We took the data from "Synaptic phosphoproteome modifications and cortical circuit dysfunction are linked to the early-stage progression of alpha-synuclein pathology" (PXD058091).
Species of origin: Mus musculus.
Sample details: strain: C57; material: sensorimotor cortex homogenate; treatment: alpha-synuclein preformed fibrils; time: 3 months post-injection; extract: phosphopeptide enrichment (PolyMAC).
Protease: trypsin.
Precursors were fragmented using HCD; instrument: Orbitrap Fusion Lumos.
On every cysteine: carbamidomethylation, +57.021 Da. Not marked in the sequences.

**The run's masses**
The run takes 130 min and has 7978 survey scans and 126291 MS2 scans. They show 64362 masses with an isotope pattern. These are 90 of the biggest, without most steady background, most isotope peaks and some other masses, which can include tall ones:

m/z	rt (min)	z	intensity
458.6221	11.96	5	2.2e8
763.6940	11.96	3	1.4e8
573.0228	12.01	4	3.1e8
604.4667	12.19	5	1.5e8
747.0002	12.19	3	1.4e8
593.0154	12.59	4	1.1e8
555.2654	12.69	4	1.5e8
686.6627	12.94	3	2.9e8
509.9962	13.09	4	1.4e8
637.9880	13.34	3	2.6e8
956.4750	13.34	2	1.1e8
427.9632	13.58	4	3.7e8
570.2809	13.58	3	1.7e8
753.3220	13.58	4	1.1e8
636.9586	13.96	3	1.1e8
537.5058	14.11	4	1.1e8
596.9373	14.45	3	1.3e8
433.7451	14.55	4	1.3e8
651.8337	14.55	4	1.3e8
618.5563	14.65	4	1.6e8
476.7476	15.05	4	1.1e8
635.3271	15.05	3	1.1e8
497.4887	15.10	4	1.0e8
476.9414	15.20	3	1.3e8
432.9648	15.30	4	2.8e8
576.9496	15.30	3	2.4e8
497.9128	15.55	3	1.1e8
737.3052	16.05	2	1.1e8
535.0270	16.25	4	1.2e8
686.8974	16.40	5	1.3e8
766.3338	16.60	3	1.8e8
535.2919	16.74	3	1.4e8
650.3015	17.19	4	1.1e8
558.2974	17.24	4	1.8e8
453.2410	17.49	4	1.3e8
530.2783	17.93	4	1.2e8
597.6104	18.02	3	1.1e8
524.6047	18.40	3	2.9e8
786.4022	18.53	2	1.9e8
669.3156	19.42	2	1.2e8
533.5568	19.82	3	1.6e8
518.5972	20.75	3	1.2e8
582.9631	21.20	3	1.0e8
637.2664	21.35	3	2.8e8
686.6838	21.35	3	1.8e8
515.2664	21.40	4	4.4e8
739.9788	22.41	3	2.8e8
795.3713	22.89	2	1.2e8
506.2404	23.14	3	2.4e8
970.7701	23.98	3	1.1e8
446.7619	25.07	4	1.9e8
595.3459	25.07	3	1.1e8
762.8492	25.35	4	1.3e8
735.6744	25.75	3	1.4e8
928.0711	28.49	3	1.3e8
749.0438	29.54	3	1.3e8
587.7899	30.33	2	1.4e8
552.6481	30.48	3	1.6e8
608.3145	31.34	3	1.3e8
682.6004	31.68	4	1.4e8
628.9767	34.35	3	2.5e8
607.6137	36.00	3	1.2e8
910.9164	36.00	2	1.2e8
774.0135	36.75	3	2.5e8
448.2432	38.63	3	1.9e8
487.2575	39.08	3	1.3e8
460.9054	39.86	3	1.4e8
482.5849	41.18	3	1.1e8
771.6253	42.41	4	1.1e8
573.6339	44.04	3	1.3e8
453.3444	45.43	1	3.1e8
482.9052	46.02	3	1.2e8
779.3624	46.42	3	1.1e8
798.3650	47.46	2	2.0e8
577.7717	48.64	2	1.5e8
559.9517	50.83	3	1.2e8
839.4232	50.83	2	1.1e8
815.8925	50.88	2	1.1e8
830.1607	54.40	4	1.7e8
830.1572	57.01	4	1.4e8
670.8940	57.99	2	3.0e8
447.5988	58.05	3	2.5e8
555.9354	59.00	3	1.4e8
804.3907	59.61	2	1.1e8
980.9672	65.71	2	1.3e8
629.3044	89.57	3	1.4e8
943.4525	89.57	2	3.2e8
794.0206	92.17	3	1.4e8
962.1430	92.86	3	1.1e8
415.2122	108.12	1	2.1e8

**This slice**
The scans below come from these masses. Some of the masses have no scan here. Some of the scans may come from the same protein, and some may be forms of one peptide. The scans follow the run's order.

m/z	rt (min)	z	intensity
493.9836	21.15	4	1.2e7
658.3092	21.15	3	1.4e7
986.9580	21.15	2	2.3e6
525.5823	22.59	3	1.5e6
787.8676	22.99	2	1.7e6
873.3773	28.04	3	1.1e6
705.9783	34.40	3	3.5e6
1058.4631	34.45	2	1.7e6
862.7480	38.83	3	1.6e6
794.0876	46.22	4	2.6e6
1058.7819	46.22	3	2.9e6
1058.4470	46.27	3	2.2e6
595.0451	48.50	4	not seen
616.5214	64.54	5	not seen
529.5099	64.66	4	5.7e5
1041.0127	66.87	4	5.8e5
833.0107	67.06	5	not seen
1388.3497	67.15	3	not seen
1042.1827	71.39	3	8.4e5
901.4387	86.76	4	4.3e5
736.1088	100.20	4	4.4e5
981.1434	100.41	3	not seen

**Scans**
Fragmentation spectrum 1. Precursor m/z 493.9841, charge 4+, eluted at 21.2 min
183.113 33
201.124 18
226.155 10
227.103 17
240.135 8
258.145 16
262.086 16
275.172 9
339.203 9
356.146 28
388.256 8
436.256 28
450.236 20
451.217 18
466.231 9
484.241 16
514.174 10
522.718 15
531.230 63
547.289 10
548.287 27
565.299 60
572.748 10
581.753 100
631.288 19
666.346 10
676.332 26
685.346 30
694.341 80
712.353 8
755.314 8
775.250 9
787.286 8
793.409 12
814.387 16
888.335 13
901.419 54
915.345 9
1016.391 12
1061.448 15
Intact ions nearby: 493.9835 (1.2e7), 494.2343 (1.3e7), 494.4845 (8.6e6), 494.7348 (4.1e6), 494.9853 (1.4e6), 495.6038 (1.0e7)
Assignments: 201.124 a2 | 226.155 int(KP) | 227.103 int(PE) | 258.145 y2-NH3 | 262.086 int(TC) | 275.172 y2 | 339.203 b3-H2O | 356.146 int(PEE) | 388.256 y3 | 436.256 b4-H2O | 451.217 y7²⁺ | 484.241 int(KPEE) | 514.174 int(CSEH) | 522.718 y8-NH3²⁺ | 531.230 y8²⁺ | 548.287 y4 | 565.299 b5-H2O | 572.748 y9-H2O²⁺ | 581.753 y9²⁺ | 631.288 y10²⁺ | 685.346 y5 | 694.341 b6-H2O | 712.353 b6 | 793.409 b7-H2O | 814.387 y6 | 901.419 y7 | 1061.448 y8
Best hit: EVKPEEVTCSEHCLQK 0.99
From: Mitochondrial import inner membrane translocase subunit Tim9 (Timm9, Q9WV98)

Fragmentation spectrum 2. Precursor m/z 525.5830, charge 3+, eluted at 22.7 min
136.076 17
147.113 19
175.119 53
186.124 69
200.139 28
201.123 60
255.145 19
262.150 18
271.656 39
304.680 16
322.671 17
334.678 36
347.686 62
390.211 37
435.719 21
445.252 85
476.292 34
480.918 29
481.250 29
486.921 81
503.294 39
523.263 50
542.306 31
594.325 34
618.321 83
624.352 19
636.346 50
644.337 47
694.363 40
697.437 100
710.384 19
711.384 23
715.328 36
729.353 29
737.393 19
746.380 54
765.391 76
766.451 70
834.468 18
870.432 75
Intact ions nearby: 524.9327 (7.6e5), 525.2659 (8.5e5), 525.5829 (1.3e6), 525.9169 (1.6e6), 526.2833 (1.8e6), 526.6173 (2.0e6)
Assignments: 175.119 y1 | 271.656 y6²⁺ | 445.252 y5 | 523.263 b5 | 542.306 y6 | 636.346 b6 | 737.393 a7 | 765.391 b7
Best hit: GPRPDLETS[Phospho]PGAAAR 0.80 or GPRPDLET[Phospho]SPGAAAR 0.15
From: Capping protein, Arp2/3 and myosin-I linker protein 2 (Carmil2, Q3V3V9)

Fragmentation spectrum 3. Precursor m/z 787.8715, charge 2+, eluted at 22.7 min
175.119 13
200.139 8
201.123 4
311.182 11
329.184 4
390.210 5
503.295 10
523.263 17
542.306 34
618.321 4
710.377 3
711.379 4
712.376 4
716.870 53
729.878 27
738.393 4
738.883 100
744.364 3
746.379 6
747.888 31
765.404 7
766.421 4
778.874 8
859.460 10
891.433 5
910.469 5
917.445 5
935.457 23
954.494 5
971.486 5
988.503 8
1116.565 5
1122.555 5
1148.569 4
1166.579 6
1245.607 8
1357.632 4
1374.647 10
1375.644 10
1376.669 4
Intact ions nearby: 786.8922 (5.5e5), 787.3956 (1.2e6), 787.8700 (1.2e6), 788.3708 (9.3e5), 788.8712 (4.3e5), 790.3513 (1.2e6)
Assignments: 175.119 y1 | 311.182 b3 | 523.263 b5 | 542.306 y6 | 710.377 y14-H3PO4²⁺ | 712.376 y8-H3PO4 | 738.883 precursor-H3PO4²⁺ | 778.874 precursor-H2O²⁺ | 935.457 b9-H3PO4 | 954.494 y10-H3PO4 | 1166.579 y12-H3PO4
Best hit: GPRPDLETS[Phospho]PGAAAR 0.80 or GPRPDLET[Phospho]SPGAAAR 0.05
From: Capping protein, Arp2/3 and myosin-I linker protein 2 (Carmil2, Q3V3V9)
Apparently also in the isolation window: AKEEQELQDIQSR (2+, m/z 787.39): 200.139 b2 | 329.184 b3 | 390.210 y3 | 503.295 y4 | 618.321 y5 | 746.379 y6 | 859.460 y7 | 988.503 y8 | 1116.565 y9 | 1245.607 y10 | 1374.647 y11

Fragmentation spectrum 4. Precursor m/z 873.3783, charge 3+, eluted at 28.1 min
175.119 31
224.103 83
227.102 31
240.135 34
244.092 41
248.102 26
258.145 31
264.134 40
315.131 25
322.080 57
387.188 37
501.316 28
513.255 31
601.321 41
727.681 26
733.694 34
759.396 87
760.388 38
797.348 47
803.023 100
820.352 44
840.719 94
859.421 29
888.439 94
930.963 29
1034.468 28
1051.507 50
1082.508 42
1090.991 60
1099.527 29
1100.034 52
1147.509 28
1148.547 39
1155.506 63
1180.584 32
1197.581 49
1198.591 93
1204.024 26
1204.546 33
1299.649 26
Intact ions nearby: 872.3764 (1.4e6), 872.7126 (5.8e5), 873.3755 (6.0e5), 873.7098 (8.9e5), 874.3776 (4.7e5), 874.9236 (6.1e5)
Assignments: 175.119 y1 | 501.316 y5 | 513.255 y9²⁺ | 759.396 y7 | 840.719 precursor-H3PO4³⁺ | 888.439 y8 | 1082.508 y10 | 1090.991 y21-H3PO4²⁺ | 1155.506 y22-H3PO4²⁺ | 1204.024 y23-H3PO4²⁺
Best hit: LPENGGNRAEDS[Phospho]SEGHEEEVLGGR 0.65 or LPENGGNRAEDSS[Phospho]EGHEEEVLGGR 0.20
From: Receptor-type tyrosine-protein phosphatase-like N (Ptprn, Q60673)

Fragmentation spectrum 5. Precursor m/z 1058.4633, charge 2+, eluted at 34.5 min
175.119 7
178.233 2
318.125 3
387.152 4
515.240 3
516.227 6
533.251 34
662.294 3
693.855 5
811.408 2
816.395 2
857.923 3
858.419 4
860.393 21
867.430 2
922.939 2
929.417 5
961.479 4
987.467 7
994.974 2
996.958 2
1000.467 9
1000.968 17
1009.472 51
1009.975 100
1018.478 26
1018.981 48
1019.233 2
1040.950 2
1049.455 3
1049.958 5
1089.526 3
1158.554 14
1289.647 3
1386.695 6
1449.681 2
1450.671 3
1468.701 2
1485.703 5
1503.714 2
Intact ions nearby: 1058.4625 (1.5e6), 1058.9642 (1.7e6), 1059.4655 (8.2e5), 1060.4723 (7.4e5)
Assignments: 175.119 y1 | 318.125 y2-NH3 | 387.152 b4-H2O | 515.240 y4-H2O | 516.227 y4-NH3 | 533.251 y4 | 662.294 y5 | 857.923 y16-H3PO4²⁺ | 858.419 y16-H3PO4²⁺ isotope | 860.393 y7 | 929.417 y8-H3PO4 | 1009.472 precursor-H3PO4²⁺ | 1009.975 precursor-H3PO4²⁺ isotope | 1049.455 precursor-H2O²⁺ | 1049.958 precursor-NH3²⁺ | 1089.526 b11 | 1158.554 b12-H3PO4 | 1485.703 b15-H3PO4
Best hit: SSETFGPAGVRS[Phospho]PTEPTCR 0.90
From: Bridge-like lipid transfer protein family member 1 (Bltp1, A2AAE1)

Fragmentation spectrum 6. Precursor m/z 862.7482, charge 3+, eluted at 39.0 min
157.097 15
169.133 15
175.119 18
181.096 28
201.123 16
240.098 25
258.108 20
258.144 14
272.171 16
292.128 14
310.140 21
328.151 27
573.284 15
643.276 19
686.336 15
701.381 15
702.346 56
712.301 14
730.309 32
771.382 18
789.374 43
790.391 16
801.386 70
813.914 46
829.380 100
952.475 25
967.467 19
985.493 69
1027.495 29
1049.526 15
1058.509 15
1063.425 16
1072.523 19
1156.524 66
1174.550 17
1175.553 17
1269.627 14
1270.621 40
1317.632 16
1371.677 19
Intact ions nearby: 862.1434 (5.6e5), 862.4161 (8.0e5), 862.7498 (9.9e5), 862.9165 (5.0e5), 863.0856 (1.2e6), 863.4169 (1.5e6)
Assignments: 201.123 int(IS) | 258.144 int(ASV) | 310.140 int(PTE-H2O) | 328.151 int(PTE) | 643.276 b6 | 702.346 y6 | 712.301 b7-H2O | 730.309 b7 | 771.382 y15-H2O²⁺ | 789.374 y7 | 801.386 b16²⁺ | 829.380 b8 | 967.467 y9-H2O | 985.493 y9 | 1027.495 b10 | 1072.523 y10 | 1156.524 b11 | 1269.627 b12 | 1317.632 y13
Best hit: RDDGQASVPTEISGTSPVSPNTQDK 0.90
From: Bridge-like lipid transfer protein family member 1 (Bltp1, A2AAE1)

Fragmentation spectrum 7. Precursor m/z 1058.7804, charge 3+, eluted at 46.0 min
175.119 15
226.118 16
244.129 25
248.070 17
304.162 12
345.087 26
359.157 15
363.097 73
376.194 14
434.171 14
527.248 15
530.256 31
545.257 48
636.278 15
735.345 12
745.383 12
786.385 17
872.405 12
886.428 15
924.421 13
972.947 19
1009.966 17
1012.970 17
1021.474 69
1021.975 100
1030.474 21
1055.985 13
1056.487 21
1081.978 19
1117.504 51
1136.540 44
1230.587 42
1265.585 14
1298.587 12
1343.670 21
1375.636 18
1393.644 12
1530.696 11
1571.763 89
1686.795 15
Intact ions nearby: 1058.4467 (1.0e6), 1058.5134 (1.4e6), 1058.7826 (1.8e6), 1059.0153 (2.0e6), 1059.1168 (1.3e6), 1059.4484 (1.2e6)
Assignments: 175.119 y1 | 248.070 b2 | 304.162 y2 | 345.087 b3-H2O | 363.097 b3 | 530.256 y4 | 745.383 y6 | 924.421 y15²⁺ | 972.947 y16²⁺ | 1012.970 y17-NH3²⁺ | 1021.474 y17²⁺ | 1021.975 y17²⁺ isotope | 1055.985 y18-H3PO4²⁺ | 1056.487 y18-H3PO4²⁺ isotope | 1136.540 y9 | 1265.585 y10 | 1375.636 y11-H2O | 1393.644 y11 | 1530.696 y12
Best hit: CSDVSELSSS[Phospho]PPGPYHQEPYMSKPEER as its M+1 isotope 0.90
From: 5'-AMP-activated protein kinase subunit beta-1 (Prkab1, Q9R078)

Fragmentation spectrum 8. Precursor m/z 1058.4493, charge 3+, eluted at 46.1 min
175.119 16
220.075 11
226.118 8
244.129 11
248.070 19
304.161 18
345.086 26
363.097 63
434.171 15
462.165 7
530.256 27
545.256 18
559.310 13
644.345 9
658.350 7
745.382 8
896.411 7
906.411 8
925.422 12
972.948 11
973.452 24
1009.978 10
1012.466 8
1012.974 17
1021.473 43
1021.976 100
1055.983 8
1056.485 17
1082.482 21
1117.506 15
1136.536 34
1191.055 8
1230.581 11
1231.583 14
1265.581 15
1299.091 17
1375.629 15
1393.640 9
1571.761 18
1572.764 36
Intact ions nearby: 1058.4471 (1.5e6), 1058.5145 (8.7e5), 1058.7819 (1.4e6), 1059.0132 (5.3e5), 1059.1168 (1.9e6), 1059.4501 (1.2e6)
Assignments: 175.119 y1 | 220.075 a2 | 248.070 b2 | 304.161 y2 | 345.086 b3-H2O | 363.097 b3 | 434.171 a4 | 462.165 b4 | 530.256 y4 | 658.350 y5 | 745.382 y6 | 972.948 y16²⁺ | 1012.466 y17-H2O²⁺ | 1012.974 y17-H2O²⁺ isotope | 1021.473 y17²⁺ | 1021.976 y17²⁺ isotope | 1055.983 y18-H3PO4²⁺ | 1056.485 y18-H3PO4²⁺ isotope | 1136.536 y9 | 1265.581 y10 | 1375.629 y11-H2O | 1393.640 y11
Best hit: CSDVSELSSS[Phospho]PPGPYHQEPYMSKPEER 0.95
From: 5'-AMP-activated protein kinase subunit beta-1 (Prkab1, Q9R078)
Apparently also in the isolation window: SVDKDPMLLSGTHVMEGSGR (2+, m/z 1058.51): 545.256 b5 | 973.452 y9 | 1117.506 y11 | 1230.581 y12 | 1571.761 y15

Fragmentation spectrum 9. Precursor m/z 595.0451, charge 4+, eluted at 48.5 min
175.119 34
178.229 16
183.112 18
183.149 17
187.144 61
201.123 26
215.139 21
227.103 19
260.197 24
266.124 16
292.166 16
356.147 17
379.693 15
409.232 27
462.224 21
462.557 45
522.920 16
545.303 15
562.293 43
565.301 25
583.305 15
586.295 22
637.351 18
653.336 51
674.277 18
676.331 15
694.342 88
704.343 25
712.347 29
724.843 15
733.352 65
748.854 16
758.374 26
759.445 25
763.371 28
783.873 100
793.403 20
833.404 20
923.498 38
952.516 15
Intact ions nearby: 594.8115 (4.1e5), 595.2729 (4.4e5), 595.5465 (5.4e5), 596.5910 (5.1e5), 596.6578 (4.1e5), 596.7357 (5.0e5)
Against scan 1, the neutral mass is about 404.24 Da heavier. The peaks in common include scan 1's b6. Moved by the same mass, divided by the ion's charge: scan 1's y4 to 952.516 (y7 here), y7²⁺ to 653.336 (y10²⁺ here), y8²⁺ to 733.352 (y11²⁺ here), y9²⁺ to 783.873 (y12²⁺ here), y10²⁺ to 833.404 (y13²⁺ here).
Assignments: 201.123 a2 | 227.103 int(PE) | 260.197 y2 | 292.166 int(KY) | 356.147 int(PEE) | 522.920 y12³⁺ | 545.303 y8²⁺ | 565.301 b5-H2O | 583.305 b5 | 653.336 y10²⁺ | 694.342 b6-H2O | 712.347 b6 | 724.843 y11-NH3²⁺ | 733.352 y11²⁺ | 783.873 y12²⁺ | 793.403 b7-H2O | 833.404 y13²⁺ | 952.516 y7
Best hit: EVKPEEVTCSEHCLQKYLK 0.90
From: Mitochondrial import inner membrane translocase subunit Tim9 (Timm9, Q9WV98)

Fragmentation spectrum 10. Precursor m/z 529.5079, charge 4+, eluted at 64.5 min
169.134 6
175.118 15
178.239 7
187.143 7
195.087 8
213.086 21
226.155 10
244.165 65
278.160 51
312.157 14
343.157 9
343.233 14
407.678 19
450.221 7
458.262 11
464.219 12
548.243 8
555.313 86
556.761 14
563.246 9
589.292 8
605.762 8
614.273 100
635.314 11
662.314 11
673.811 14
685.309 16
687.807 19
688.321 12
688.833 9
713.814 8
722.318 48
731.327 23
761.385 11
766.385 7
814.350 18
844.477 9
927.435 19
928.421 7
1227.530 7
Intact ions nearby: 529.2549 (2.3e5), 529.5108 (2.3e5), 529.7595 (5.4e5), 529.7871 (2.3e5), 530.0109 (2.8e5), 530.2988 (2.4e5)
Assignments: 213.086 int(PD) | 226.155 y2-H2O | 244.165 y2 | 278.160 y5²⁺ | 312.157 int(VPD) | 343.157 b5²⁺ | 343.233 y3 | 407.678 b6²⁺ | 458.262 y4 | 464.219 b7²⁺ | 548.243 b4 | 555.313 y5 | 556.761 b9²⁺ | 605.762 b10-NH3²⁺ | 614.273 b10²⁺ | 685.309 b5 | 687.807 b11²⁺ | 722.318 b12-H2O²⁺ | 731.327 b12²⁺ | 814.350 b6 | 927.435 b7 | 1227.530 b10
Best hit: DREFHELQGDFSVPDVPK 0.99
From: Vam6/Vps39-like protein (Vps39, Q8R5L3)

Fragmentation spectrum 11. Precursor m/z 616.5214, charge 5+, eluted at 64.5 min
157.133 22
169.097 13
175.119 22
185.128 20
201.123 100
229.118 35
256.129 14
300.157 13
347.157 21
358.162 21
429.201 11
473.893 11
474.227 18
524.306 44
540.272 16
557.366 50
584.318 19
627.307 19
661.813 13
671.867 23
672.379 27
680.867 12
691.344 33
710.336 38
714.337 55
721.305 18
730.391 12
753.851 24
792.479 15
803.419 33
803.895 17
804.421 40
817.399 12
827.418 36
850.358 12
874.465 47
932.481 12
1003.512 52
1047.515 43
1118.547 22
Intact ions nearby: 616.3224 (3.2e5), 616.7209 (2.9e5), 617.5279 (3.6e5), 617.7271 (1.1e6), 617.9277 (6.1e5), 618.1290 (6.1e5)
Assignments: 175.119 y1 | 473.893 y13³⁺ | 474.227 y13³⁺ isotope | 661.813 y12²⁺ | 671.867 b14-H2O²⁺ | 680.867 b14²⁺ | 710.336 y13²⁺ | 730.391 b15²⁺ | 753.851 y14²⁺ | 1003.512 y19²⁺
Best hit: EHGAAGAIRPLVSTVISPSADGHLDHSLDR 0.60
From: D-ribitol-5-phosphate cytidylyltransferase (Crppa, Q5RJG7), if the peptide is right

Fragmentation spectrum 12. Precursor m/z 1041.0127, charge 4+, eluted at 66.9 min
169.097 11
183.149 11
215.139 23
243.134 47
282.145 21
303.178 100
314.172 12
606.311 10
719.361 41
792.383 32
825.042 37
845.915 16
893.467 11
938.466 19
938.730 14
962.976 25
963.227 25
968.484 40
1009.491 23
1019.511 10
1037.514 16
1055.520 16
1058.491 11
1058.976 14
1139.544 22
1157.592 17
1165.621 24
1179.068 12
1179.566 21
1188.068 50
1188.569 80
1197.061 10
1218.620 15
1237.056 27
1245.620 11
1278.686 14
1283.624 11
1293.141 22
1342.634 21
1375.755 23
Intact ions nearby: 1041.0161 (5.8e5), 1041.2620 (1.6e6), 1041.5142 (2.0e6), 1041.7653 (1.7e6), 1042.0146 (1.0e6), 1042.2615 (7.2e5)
Assignments: 169.097 int(AP) | 215.139 a2 | 243.134 b2 | 282.145 int(PPS) | 303.178 y2 | 314.172 b3 | 606.311 y11²⁺ | 719.361 y13²⁺ | 825.042 y22³⁺ | 845.915 y16-H3PO4²⁺ | 968.484 y9 | 1009.491 y19-H3PO4²⁺ | 1037.514 y10-H2O | 1055.520 y10 | 1139.544 y21-H3PO4²⁺ | 1188.068 y22-H3PO4²⁺ | 1188.569 y22-H3PO4²⁺ isotope | 1237.056 y22²⁺ | 1293.141 y24-H3PO4²⁺
Best hit: LEAPPSPSLGSGLGSKPLPPYPTEPSS[Phospho]PERSPPSPATDQR 0.60 or LEAPPSPSLGSGLGSKPLPPYPTEPS[Phospho]SPERSPPSPATDQR 0.25
From: Capping protein, Arp2/3 and myosin-I linker protein 2 (Carmil2, Q3V3V9)

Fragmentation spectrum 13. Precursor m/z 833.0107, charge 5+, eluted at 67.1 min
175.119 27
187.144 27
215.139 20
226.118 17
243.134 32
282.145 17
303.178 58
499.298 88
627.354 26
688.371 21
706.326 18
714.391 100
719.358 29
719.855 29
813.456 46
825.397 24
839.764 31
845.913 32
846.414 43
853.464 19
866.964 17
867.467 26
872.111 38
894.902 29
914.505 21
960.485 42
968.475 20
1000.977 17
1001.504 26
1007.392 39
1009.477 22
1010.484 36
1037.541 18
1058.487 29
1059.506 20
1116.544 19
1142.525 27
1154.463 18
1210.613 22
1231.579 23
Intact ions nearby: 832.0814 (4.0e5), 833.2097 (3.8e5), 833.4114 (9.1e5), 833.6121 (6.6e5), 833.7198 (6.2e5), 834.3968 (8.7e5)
Assignments: 175.119 y1 | 215.139 a2 | 243.134 b2 | 282.145 int(PPS) | 303.178 y2 | 719.358 y13²⁺ | 719.855 y13²⁺ isotope | 845.913 y16-H3PO4²⁺ | 846.414 y16-H3PO4²⁺ isotope | 894.902 y16²⁺ | 968.475 y9 | 1009.477 y19-H3PO4²⁺
Best hit: LEAPPSPSLGSGLGSKPLPPYPTEPSS[Phospho]PERSPPSPATDQR 0.40 or LEAPPSPSLGSGLGSKPLPPYPTEPS[Phospho]SPERSPPSPATDQR 0.15
From: Capping protein, Arp2/3 and myosin-I linker protein 2 (Carmil2, Q3V3V9), if the peptide is right

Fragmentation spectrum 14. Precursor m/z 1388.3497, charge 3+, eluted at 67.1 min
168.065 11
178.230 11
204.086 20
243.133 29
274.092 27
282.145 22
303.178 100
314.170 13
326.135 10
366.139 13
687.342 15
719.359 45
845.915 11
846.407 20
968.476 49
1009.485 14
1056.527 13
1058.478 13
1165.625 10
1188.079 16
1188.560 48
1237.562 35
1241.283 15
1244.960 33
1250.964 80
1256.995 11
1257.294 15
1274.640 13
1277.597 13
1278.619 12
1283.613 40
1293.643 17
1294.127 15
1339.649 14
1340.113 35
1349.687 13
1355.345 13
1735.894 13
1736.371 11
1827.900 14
Assignments: 243.133 b2 | 282.145 int(PPS) | 303.178 y2 | 314.170 b3 | 687.342 y6 | 719.359 y13²⁺ | 845.915 y16-H3PO4²⁺ | 968.476 y9 | 1009.485 y19-H3PO4²⁺ | 1058.478 y19²⁺ | 1188.079 y22-H3PO4²⁺
Best hit: LEAPPSPSLGSGLGSKPLPPYPTEPSS[Phospho]PERSPPSPATDQR as its M+2 isotope 0.50 or LEAPPSPSLGSGLGSKPLPPYPTEPS[Phospho]SPERSPPSPATDQR as its M+2 isotope 0.05
From: Capping protein, Arp2/3 and myosin-I linker protein 2 (Carmil2, Q3V3V9), if the peptide is right

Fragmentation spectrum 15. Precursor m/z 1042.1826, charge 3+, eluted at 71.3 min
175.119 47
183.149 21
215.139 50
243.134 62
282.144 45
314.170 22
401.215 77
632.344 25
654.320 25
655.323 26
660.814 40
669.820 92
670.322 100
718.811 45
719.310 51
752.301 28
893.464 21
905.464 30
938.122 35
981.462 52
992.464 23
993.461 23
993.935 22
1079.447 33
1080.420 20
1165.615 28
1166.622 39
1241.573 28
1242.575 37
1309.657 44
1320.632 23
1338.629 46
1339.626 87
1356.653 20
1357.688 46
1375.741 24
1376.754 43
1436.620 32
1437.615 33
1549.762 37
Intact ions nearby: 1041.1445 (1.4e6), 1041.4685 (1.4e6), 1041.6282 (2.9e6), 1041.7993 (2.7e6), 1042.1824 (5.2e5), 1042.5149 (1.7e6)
Assignments: 175.119 y1 | 215.139 a2 | 243.134 b2 | 282.144 int(PPS) | 314.170 b3 | 401.215 y3 | 654.320 y6-H3PO4 | 669.820 y12-H3PO4²⁺ | 670.322 y12-H3PO4²⁺ isotope | 718.811 y12²⁺ | 719.310 y12²⁺ isotope | 752.301 y6 | 981.462 y9-H3PO4 | 1079.447 y9 | 1241.573 y11-H3PO4 | 1242.575 y11-H3PO4 isotope | 1338.629 y12-H3PO4 | 1436.620 y12 | 1437.615 y12 isotope
Best hit: LEAPPSPSLGSGLGSKPLPPYPTEPSS[Phospho]PER 0.70 or LEAPPSPSLGSGLGSKPLPPYPTEPS[Phospho]SPER 0.20
From: Capping protein, Arp2/3 and myosin-I linker protein 2 (Carmil2, Q3V3V9)

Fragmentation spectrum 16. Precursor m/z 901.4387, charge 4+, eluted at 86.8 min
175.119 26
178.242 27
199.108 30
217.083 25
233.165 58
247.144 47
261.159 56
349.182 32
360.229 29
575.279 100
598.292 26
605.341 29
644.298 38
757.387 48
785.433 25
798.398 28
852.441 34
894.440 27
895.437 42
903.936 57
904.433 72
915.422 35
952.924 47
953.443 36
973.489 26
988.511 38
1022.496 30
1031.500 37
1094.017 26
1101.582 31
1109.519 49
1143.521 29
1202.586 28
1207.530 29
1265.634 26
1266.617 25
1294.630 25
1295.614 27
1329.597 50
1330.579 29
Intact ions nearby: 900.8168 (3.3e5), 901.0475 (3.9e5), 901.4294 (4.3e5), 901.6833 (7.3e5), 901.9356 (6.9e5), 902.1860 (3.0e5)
Assignments: 175.119 y1 | 199.108 int(PT) | 217.083 int(ES) | 233.165 a2 | 261.159 b2 | 349.182 y3 | 575.279 y5 | 644.298 y6-H3PO4 | 757.387 b7-H2O | 894.440 y8-H3PO4 | 903.936 y17-H3PO4²⁺ | 904.433 y17-H3PO4²⁺ isotope | 952.924 y17²⁺ | 988.511 b9 | 1022.496 y9-H3PO4 | 1031.500 y20-H3PO4²⁺ | 1202.586 y24-H3PO4²⁺ | 1265.634 y12-H3PO4
Best hit: LFLGDQTVNLPTSGPGTPDSIEGVSQHLS[Phospho]PESSR 0.90
From: Bridge-like lipid transfer protein family member 1 (Bltp1, A2AAE1)

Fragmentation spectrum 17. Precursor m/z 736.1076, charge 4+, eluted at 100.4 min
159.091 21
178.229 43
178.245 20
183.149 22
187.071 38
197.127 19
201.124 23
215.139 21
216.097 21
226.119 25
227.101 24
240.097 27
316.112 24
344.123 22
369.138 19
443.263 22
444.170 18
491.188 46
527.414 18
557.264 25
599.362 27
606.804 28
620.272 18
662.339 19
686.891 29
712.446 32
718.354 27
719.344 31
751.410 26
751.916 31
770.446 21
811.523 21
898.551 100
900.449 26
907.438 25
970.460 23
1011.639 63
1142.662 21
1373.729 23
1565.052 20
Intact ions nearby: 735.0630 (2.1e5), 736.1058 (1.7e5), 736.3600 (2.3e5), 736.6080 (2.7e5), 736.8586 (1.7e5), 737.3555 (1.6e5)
Assignments: 187.071 b2 | 201.124 int(SL) | 216.097 int(QS) | 316.112 b3 | 443.263 y4 | 444.170 b4 | 557.264 b5 | 599.362 y5 | 686.891 y12²⁺ | 712.446 y6 | 718.354 y24⁴⁺ | 751.410 y13²⁺ | 751.916 y13²⁺ isotope | 811.523 y7 | 898.551 y8 | 900.449 b8 | 1011.639 y9 | 1142.662 y10
Best hit: ADEQLKQSLS[Phospho]EMEETMLSVLRPAQK 0.90 or ADEQLKQS[Phospho]LSEMEETMLSVLRPAQK 0.10
From: Bridge-like lipid transfer protein family member 1 (Bltp1, A2AAE1)

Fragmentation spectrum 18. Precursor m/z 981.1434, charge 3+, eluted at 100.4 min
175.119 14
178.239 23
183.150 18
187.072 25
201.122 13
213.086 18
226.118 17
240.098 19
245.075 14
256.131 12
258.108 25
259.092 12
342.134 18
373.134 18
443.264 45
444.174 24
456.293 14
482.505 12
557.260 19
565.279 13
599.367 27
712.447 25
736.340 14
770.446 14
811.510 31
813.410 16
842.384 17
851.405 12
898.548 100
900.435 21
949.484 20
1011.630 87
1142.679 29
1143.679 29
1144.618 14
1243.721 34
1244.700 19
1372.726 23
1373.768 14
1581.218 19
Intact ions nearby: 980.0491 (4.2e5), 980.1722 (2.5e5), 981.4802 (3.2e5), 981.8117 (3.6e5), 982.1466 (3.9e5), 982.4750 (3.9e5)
Same neutral mass as scan 17, at another charge and at about the same time. Recurring here: that scan's b8, y4, y5, y6, y7, y8, y9 and y10.
Assignments: 187.072 b2 | 201.122 int(SL) | 240.098 int(EQ-H2O) | 245.075 int(DE) | 258.108 int(EQ) | 259.092 int(EE) | 373.134 int(DEQ) | 443.264 y4 | 444.174 b4 | 456.293 int(SVLR) | 557.260 b5 | 599.367 y5 | 712.447 y6 | 736.340 b13-H3PO4²⁺ | 811.510 y7 | 813.410 b7 | 898.548 y8 | 900.435 b8 | 1011.630 y9 | 1142.679 y10 | 1143.679 y10 isotope | 1243.721 y11
Best hit: ADEQLKQSLS[Phospho]EMEETMLSVLRPAQK 0.80 or ADEQLKQS[Phospho]LSEMEETMLSVLRPAQK 0.20
From: Bridge-like lipid transfer protein family member 1 (Bltp1, A2AAE1)

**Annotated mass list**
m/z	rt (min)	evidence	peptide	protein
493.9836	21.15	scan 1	EVKPEEVTCSEHCLQK	Timm9
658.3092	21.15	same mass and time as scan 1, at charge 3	EVKPEEVTCSEHCLQK	Timm9
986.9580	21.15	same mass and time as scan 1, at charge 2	EVKPEEVTCSEHCLQK	Timm9
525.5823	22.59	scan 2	GPRPDLETS[Phospho]PGAAAR (site uncertain)	Carmil2
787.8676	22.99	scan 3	GPRPDLETS[Phospho]PGAAAR (site uncertain)	Carmil2
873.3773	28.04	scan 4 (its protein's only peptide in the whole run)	LPENGGNRAEDS[Phospho]SEGHEEEVLGGR (site uncertain)	Ptprn (rests on one peptide)
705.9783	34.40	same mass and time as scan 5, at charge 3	SSETFGPAGVRS[Phospho]PTEPTCR	Bltp1
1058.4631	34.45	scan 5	SSETFGPAGVRS[Phospho]PTEPTCR	Bltp1
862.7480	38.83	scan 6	RDDGQASVPTEISGTSPVSPNTQDK	Bltp1
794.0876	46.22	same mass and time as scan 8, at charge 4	CSDVSELSSS[Phospho]PPGPYHQEPYMSKPEER	Prkab1
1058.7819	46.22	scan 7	CSDVSELSSS[Phospho]PPGPYHQEPYMSKPEER as its M+1 isotope	Prkab1
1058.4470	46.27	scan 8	CSDVSELSSS[Phospho]PPGPYHQEPYMSKPEER	Prkab1
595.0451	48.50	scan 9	EVKPEEVTCSEHCLQKYLK	Timm9
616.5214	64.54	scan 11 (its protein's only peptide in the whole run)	EHGAAGAIRPLVSTVISPSADGHLDHSLDR (uncertain)	Crppa, if the peptide is right (rests on one peptide)
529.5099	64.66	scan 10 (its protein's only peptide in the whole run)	DREFHELQGDFSVPDVPK	Vps39 (rests on one peptide)
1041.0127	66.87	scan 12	LEAPPSPSLGSGLGSKPLPPYPTEPSS[Phospho]PERSPPSPATDQR (site uncertain)	Carmil2
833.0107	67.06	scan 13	LEAPPSPSLGSGLGSKPLPPYPTEPSS[Phospho]PERSPPSPATDQR (only a guess)	Carmil2, if the peptide is right
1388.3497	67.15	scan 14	LEAPPSPSLGSGLGSKPLPPYPTEPSS[Phospho]PERSPPSPATDQR as its M+2 isotope (uncertain)	Carmil2, if the peptide is right
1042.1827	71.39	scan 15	LEAPPSPSLGSGLGSKPLPPYPTEPSS[Phospho]PER (site uncertain)	Carmil2
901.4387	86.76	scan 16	LFLGDQTVNLPTSGPGTPDSIEGVSQHLS[Phospho]PESSR	Bltp1
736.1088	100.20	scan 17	ADEQLKQSLS[Phospho]EMEETMLSVLRPAQK (site uncertain)	Bltp1
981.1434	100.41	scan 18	ADEQLKQSLS[Phospho]EMEETMLSVLRPAQK (site uncertain)	Bltp1

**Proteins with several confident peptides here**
- Scans 1 and 9: 2 peptides of Mitochondrial import inner membrane translocase subunit Tim9 (Timm9, Q9WV98). These scans cover residues 40-58 of its 89 residues.
- Scans 2, 3, 12 and 15: 3 peptides of Capping protein, Arp2/3 and myosin-I linker protein 2 (Carmil2, Q3V3V9). These scans cover residues 1000-1014 and 1251-1290 of its 1296 residues. Scans 13 and 14 may belong here too.
- Scans 5, 6, 16, 17 and 18: 4 peptides of Bridge-like lipid transfer protein family member 1 (Bltp1, A2AAE1). These scans cover residues 672-696, 1272-1296, 2726-2744 and 4280-4313 of its 5005 residues.